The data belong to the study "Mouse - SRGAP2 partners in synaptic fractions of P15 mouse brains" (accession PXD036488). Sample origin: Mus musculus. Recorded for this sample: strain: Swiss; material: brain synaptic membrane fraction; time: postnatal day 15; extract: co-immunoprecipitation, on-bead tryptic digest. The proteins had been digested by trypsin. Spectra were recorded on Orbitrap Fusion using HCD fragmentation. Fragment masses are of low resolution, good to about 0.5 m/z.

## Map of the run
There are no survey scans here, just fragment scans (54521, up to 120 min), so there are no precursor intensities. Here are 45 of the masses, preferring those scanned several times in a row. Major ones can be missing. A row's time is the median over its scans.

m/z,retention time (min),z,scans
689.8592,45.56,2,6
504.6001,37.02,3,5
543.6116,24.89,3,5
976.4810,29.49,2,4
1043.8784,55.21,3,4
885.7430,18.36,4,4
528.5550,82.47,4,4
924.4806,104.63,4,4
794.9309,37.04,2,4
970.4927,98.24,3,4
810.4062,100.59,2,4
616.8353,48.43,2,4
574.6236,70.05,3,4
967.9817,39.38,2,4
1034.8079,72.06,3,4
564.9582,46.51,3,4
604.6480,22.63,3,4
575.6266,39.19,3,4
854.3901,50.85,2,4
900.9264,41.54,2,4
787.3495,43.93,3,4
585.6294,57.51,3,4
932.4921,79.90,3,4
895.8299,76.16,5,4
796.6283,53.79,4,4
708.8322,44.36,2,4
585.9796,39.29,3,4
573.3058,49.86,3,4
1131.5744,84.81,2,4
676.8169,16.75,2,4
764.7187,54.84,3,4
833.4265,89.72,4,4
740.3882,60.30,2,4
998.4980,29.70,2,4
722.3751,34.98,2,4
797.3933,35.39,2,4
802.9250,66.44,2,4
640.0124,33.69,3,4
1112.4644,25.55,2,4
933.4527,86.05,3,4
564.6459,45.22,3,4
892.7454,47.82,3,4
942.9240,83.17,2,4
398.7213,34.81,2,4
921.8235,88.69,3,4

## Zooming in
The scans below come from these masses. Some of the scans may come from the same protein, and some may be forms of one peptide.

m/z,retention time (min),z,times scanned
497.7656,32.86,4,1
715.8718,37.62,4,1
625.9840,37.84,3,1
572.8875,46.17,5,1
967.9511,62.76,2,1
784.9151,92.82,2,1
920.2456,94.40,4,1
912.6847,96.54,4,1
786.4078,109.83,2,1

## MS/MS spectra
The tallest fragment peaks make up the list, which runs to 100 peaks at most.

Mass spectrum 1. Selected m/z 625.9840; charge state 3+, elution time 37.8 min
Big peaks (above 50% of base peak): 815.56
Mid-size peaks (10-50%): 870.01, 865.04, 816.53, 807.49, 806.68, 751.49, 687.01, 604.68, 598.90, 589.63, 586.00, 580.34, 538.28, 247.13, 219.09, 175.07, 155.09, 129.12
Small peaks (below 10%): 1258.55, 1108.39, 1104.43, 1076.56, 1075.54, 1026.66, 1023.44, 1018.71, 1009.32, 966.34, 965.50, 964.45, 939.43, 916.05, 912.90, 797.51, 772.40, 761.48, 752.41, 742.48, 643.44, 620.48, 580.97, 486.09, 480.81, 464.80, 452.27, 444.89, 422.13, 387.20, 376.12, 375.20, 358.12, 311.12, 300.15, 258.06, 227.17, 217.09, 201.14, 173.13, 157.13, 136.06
ID: M(+15.99)VQESDLERHVTFLR (prob. 99%)
Protein: Alpha-1,3/1,6-mannosyltransferase ALG2 (Alg2, Q9DBE8)
Peak assignments: {"815.56": "y13++", "219.09": "a2+", "751.49": "y12++", "806.68": "y13-H2O++", "687.01": "y11++", "586.00": "y9++", "865.04": "y14++", "175.07": "y1+", "247.13": "b2+", "643.44": "y10++", "157.13": "y1-H2O+", "742.48": "y12-H2O++", "464.80": "y7++", "375.20": "b3+", "772.40": "y6+", "358.12": "b3-NH3+", "486.09": "b4-H2O+", "376.12": "b3+ 13C", "1104.43": "b9+"}

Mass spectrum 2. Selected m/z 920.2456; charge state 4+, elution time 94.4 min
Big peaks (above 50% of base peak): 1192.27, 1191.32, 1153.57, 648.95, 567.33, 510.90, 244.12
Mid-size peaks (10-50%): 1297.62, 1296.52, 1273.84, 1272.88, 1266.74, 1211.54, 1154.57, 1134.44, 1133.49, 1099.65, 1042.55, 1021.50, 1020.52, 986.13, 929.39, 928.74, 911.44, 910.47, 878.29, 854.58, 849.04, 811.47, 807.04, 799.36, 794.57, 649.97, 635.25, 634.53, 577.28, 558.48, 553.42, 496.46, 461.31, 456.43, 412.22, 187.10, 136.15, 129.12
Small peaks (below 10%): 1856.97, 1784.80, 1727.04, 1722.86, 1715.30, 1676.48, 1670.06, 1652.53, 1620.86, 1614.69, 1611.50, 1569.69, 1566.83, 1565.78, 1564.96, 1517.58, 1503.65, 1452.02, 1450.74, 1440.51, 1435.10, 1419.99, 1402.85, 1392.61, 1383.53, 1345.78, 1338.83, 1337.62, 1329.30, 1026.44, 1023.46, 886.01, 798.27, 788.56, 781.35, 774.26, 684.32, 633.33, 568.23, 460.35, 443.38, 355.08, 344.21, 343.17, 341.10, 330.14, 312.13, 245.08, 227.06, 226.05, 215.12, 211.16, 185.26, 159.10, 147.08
ID: TLSHRNPDVLYPSLNIGSFDLAIPEKIDDLVPK picked at isotope +1 (prob. 90%)
Protein: Alpha-1,3/1,6-mannosyltransferase ALG2 (Alg2, Q9DBE8)
Peak assignments: {"567.33": "b10++", "1191.32": "y22++", "510.90": "b9++", "244.12": "y2+", "648.95": "b11++", "1153.57": "y10+", "1296.52": "b11+", "461.31": "b8++", "794.57": "y22+++", "1154.57": "y10+ 13C", "1133.49": "b10+", "1297.62": "b11+ 13C", "1134.44": "b10+ 13C", "136.15": "imm(Y)", "1020.52": "b9+", "1272.88": "y23++", "849.04": "y23+++", "854.58": "b15++", "928.74": "y17++", "553.42": "y5-H2O+", "1266.74": "y11+", "1042.55": "y19++", "187.10": "a2+", "577.28": "b5-H2O+ or y10++", "1021.50": "b9+ 13C", "456.43": "y4+", "129.12": "y1-H2O+", "799.36": "y7+", "215.12": "b2+", "781.35": "y7-H2O+", "147.08": "y1+", "227.06": "y2-NH3+", "226.05": "y2-H2O+", "355.08": "b6++", "1337.62": "y12+", "1329.30": "y24++", "343.17": "y3+", "1450.74": "y13+", "1565.78": "y14+", "1856.97": "y17+"}

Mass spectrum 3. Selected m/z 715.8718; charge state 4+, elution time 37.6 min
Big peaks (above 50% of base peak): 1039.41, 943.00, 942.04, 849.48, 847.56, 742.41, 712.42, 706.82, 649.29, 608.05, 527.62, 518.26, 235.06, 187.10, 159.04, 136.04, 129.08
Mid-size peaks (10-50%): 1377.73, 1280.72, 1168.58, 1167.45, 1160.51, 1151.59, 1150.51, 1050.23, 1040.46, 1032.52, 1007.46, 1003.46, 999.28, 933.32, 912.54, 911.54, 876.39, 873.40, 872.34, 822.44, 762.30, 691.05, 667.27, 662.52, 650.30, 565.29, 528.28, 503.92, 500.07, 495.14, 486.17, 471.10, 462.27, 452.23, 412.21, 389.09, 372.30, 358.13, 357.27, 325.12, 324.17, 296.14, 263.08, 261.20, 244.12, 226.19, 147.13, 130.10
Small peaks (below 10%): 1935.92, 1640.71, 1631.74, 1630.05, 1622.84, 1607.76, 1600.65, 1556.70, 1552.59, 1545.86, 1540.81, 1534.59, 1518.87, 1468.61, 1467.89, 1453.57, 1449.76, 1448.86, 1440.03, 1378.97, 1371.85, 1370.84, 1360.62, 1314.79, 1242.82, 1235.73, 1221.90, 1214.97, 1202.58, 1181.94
ID: HWKPPGQQKPEVAPIQYNIMEQNK (prob. 99%)
Protein: Roundabout homolog 1 (Robo1, O89026)
Peak assignments: {"742.41": "b13++", "129.08": "y1-H2O+", "1039.41": "y8+", "527.62": "b14+++", "847.56": "b15++", "649.29": "y5+", "136.04": "imm(Y)", "518.26": "y4+", "706.82": "b12++", "159.04": "imm(W)", "608.05": "b16+++", "911.54": "b16++", "876.39": "y7+", "762.30": "y6+", "1040.46": "y8+ 13C", "324.17": "b2+", "565.29": "b15+++", "1167.45": "y9+", "147.13": "y1+", "244.12": "y2-NH3+", "662.52": "b17+++", "452.23": "b3+", "650.30": "y5+ 13C", "1050.23": "b18++", "261.20": "y2+", "1150.51": "y9-NH3+", "296.14": "a2+", "389.09": "y3+", "1377.73": "y11+", "1168.58": "y9+ 13C", "1280.72": "y10+", "1151.59": "y9-NH3+ 13C", "1360.62": "y11-NH3+", "1448.86": "y12+", "1449.76": "y12+ 13C"}

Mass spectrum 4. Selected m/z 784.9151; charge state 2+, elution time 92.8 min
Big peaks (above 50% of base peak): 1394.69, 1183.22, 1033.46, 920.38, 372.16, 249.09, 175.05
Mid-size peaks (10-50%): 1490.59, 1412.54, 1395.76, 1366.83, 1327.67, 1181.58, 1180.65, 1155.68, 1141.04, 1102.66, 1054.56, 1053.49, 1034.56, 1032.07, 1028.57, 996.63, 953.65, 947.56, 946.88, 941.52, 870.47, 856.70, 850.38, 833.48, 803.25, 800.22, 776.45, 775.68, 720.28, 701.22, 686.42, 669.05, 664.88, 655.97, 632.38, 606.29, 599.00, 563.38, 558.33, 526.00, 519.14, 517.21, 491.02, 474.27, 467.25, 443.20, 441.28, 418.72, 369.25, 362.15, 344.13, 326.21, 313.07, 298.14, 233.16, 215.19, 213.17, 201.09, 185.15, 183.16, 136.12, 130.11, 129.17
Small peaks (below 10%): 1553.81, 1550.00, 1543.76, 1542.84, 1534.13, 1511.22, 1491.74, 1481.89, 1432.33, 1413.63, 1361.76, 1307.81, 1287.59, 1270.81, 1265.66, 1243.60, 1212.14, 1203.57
ID: (-17.03)-QFLFLSINRYER (prob. 99%)
Protein: Alpha-1,3/1,6-mannosyltransferase ALG2 (Alg2, Q9DBE8)
Peak assignments: {"175.05": "y1+", "372.16": "b3+", "1033.46": "y8-NH3+", "1394.69": "b11+", "1395.76": "b11+ 13C", "519.14": "b4+", "136.12": "imm(Y)", "720.28": "y5-NH3+", "1034.56": "y8-NH3+ 13C", "850.38": "y6+", "467.25": "y3+", "344.13": "a3+", "655.97": "y10++", "632.38": "b5+", "526.00": "y8++", "606.29": "y4-NH3+", "1102.66": "b9+", "1265.66": "b10+"}

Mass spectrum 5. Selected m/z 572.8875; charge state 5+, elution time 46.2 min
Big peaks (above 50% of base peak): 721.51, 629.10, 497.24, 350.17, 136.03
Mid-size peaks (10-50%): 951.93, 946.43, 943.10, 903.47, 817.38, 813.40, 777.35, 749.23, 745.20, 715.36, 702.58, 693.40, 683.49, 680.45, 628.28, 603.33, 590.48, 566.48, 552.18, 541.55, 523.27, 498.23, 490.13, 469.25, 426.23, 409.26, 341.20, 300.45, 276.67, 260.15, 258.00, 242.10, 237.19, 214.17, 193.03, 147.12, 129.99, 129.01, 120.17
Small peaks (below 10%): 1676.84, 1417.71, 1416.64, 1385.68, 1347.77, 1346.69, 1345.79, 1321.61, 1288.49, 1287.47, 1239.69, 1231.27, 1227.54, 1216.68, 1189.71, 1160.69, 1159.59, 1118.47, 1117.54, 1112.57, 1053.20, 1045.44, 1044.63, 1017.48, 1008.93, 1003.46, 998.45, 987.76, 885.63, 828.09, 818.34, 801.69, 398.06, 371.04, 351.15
ID: VHLFMAGGYDDRIPENVEHYKELK (prob. 99%)
Protein: Alpha-1,3/1,6-mannosyltransferase ALG2 (Alg2, Q9DBE8)
Peak assignments: {"721.51": "y18+++", "629.10": "y15+++", "497.24": "b4+", "350.17": "b3+", "136.03": "imm(Y)", "628.28": "b5+", "129.01": "y1-H2O+", "745.20": "y19+++", "237.19": "b2+", "260.15": "y2+", "702.58": "y17+++", "409.26": "y6++", "943.10": "y15++", "683.49": "y16+++", "693.40": "y11++", "680.45": "y5+", "147.12": "y1+", "498.23": "b4+ 13C", "242.10": "y2-H2O+", "813.40": "b8+", "817.38": "y6+", "523.27": "y8++", "469.25": "a4+", "120.17": "imm(F)", "946.43": "y7+", "341.20": "y5++ or b6-H2O++", "818.34": "y6+ 13C", "351.15": "b3+ 13C", "828.09": "y13++", "885.63": "y14++", "1117.54": "y19++", "1053.20": "y17++", "1288.49": "y10+", "1159.59": "y9+", "1385.68": "y11+", "1160.69": "y9+ 13C"}

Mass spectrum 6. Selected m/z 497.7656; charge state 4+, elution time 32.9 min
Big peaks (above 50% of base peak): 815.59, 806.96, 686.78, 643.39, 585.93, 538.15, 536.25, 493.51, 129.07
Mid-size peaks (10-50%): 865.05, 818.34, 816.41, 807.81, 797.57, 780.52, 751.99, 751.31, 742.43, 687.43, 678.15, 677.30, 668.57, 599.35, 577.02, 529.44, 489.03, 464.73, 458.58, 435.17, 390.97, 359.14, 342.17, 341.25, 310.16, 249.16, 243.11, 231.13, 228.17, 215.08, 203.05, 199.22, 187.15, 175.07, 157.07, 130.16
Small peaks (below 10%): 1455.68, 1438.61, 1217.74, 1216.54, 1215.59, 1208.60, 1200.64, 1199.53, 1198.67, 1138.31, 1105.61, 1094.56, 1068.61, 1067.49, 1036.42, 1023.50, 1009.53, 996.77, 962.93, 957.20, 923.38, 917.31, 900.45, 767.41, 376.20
Against scan 1, the neutral mass is about 112.10 Da heavier. Shared peaks include scan 1's y1+, y7++, y9++, y10++, y11++, y12++, y13++ and y14++. Moved by the same mass: scan 1's b2+ to 359.14 (b3+ here), b9+ to 1216.54 (b10+ here).
ID: KMVQESDLERHVTFLR (prob. 99%)
Protein: Alpha-1,3/1,6-mannosyltransferase ALG2 (Alg2, Q9DBE8)
Peak assignments: {"643.39": "y10++", "585.93": "y9++", "536.25": "y4+", "686.78": "y11++", "815.59": "y13++", "493.51": "precursor-H2O++++", "751.31": "y12++", "529.44": "y8++", "435.17": "y3+", "390.97": "y9+++", "458.58": "y11+++", "677.30": "b11++", "175.07": "y1+", "577.02": "y14+++ or y9-H2O++", "742.43": "y12-H2O++", "668.57": "b11-H2O++", "464.73": "y7++", "359.14": "b3+", "157.07": "y1-H2O+", "818.34": "b7+", "865.05": "y14++", "342.17": "b3-NH3+", "243.11": "b2-NH3+", "341.25": "b3-H2O+", "1198.67": "b10-H2O+", "1216.54": "b10+"}

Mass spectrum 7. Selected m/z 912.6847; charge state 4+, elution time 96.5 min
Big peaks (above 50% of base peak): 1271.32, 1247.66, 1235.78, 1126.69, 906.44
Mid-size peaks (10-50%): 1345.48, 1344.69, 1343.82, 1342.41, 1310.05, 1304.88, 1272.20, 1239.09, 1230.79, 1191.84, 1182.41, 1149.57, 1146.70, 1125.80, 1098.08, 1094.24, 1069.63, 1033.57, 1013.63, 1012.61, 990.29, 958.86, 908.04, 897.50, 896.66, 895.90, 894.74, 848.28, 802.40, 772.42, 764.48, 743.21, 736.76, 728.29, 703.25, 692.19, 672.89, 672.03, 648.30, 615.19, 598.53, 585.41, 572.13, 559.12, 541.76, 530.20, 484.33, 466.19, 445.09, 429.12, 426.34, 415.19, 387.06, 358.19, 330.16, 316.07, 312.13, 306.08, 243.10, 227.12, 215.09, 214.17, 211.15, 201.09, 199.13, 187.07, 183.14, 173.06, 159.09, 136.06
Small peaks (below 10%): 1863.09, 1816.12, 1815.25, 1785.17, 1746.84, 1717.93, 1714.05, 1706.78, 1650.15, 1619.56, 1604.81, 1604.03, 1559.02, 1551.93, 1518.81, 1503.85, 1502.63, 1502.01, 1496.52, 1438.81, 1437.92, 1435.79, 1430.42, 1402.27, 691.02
ID: AEDVDLEWFASSTQSYVLRDLDDTSVVEDGRK picked at isotope +2 (prob. 98%)
Protein: Plexin-D1 (Plxnd1, Q3UH93)
Peak assignments: {"1235.78": "y22++", "906.44": "b16-H2O++", "1271.32": "y23++ or b22++", "316.07": "b3+", "958.86": "y25+++", "990.29": "y9+ or y17++", "1098.08": "y19++", "908.04": "precursor-H2O++++", "201.09": "b2+", "1149.57": "y30+++", "159.09": "imm(W)", "802.40": "y7+", "183.14": "b2-H2O+", "136.06": "imm(Y)", "530.20": "b5+", "1012.61": "b18-H2O++", "703.25": "y6+", "173.06": "a2+", "415.19": "b4+", "772.42": "b7+", "1502.01": "y26++", "1437.92": "y25++", "1604.81": "y14+", "1559.02": "y27++", "1717.93": "y15+"}

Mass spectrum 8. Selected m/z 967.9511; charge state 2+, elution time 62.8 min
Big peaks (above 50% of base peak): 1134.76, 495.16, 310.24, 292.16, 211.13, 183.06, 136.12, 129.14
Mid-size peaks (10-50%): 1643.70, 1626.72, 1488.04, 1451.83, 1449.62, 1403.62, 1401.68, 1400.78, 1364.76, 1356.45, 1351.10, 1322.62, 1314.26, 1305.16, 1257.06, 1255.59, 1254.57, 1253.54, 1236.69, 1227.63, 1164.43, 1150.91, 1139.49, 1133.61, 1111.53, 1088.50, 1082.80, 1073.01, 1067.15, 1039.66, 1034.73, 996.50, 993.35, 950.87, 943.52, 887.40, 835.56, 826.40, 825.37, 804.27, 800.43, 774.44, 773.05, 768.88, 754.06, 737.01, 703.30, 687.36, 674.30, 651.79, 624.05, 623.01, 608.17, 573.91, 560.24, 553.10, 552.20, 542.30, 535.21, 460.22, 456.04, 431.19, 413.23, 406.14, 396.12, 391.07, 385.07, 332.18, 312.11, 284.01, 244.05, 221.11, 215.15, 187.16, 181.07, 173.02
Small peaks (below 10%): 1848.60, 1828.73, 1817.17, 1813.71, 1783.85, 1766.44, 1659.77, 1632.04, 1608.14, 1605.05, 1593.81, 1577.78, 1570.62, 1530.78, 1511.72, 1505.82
ID: YQNEFNTNVAMAEIYK (prob. 99%)
Protein: Plexin-D1 (Plxnd1, Q3UH93)
Peak assignments: {"129.14": "y1-H2O+", "292.16": "b2+", "310.24": "y2+", "1253.54": "y11+", "1139.49": "y10+", "1254.57": "y11+ 13C", "825.37": "y7+", "406.14": "b3+", "1643.70": "y14+", "1400.78": "y12+", "993.35": "b8-H2O+", "535.21": "b4+", "1401.68": "y12+ 13C", "552.20": "y4+", "1626.72": "y14-NH3+", "1511.72": "y13-H2O+"}

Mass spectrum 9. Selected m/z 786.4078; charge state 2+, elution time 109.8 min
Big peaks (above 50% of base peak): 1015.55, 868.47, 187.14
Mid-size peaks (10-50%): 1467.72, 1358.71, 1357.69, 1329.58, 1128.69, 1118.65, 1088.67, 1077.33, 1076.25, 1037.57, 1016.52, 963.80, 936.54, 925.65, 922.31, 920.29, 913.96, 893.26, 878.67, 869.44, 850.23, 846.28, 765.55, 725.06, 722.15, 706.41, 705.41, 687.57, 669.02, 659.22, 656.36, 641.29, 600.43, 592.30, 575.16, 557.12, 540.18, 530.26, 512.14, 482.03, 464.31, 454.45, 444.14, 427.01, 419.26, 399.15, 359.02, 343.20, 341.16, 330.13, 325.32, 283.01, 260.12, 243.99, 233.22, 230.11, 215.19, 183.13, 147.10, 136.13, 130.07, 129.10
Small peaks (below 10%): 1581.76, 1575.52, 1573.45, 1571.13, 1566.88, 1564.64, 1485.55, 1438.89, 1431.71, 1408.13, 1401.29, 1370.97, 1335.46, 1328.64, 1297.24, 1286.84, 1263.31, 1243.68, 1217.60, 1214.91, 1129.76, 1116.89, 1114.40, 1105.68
ID: DVDNLFYLQGFLK (prob. 99%)
Protein: DENN domain-containing protein 4B (Dennd4b, Q3U1Y4)
Peak assignments: {"1015.55": "y8+", "868.47": "y7+", "187.14": "a2+", "705.41": "y6+", "1016.52": "y8+ 13C", "129.10": "y1-H2O+", "215.19": "b2+", "136.13": "imm(Y)", "464.31": "y4+", "444.14": "b4+", "260.12": "y2+", "869.44": "y7+ 13C", "557.12": "b5+", "592.30": "y5+", "147.10": "y1+", "1357.69": "y11+", "540.18": "b5-NH3+", "330.13": "b3+", "1358.71": "y11+ 13C", "706.41": "y6+ 13C", "1128.69": "y9+", "1438.89": "y12-H2O+"}

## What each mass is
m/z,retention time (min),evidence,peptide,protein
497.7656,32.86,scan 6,KMVQESDLERHVTFLR,Alg2
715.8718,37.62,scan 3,HWKPPGQQKPEVAPIQYNIMEQNK,Robo1
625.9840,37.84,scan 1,M(+15.99)VQESDLERHVTFLR,Alg2
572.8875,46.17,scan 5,VHLFMAGGYDDRIPENVEHYKELK,Alg2
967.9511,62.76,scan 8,YQNEFNTNVAMAEIYK,Plxnd1
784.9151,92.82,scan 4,(-17.03)-QFLFLSINRYER,Alg2
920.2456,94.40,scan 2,TLSHRNPDVLYPSLNIGSFDLAIPEKIDDLVPK picked at isotope +1,Alg2
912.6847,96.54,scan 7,AEDVDLEWFASSTQSYVLRDLDDTSVVEDGRK picked at isotope +2,Plxnd1
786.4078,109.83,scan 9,DVDNLFYLQGFLK,Dennd4b

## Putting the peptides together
- Scans 1, 2, 4, 5 and 6: 5 peptides of Alpha-1,3/1,6-mannosyltransferase ALG2 (Alg2, Q9DBE8). These scans cover residues 190-222, 225-236 and 262-301 of its 415 residues.
- Scans 7 and 8: 2 peptides of Plexin-D1 (Plxnd1, Q3UH93). These scans cover residues 1603-1634 and 1864-1879 of its 1925 residues.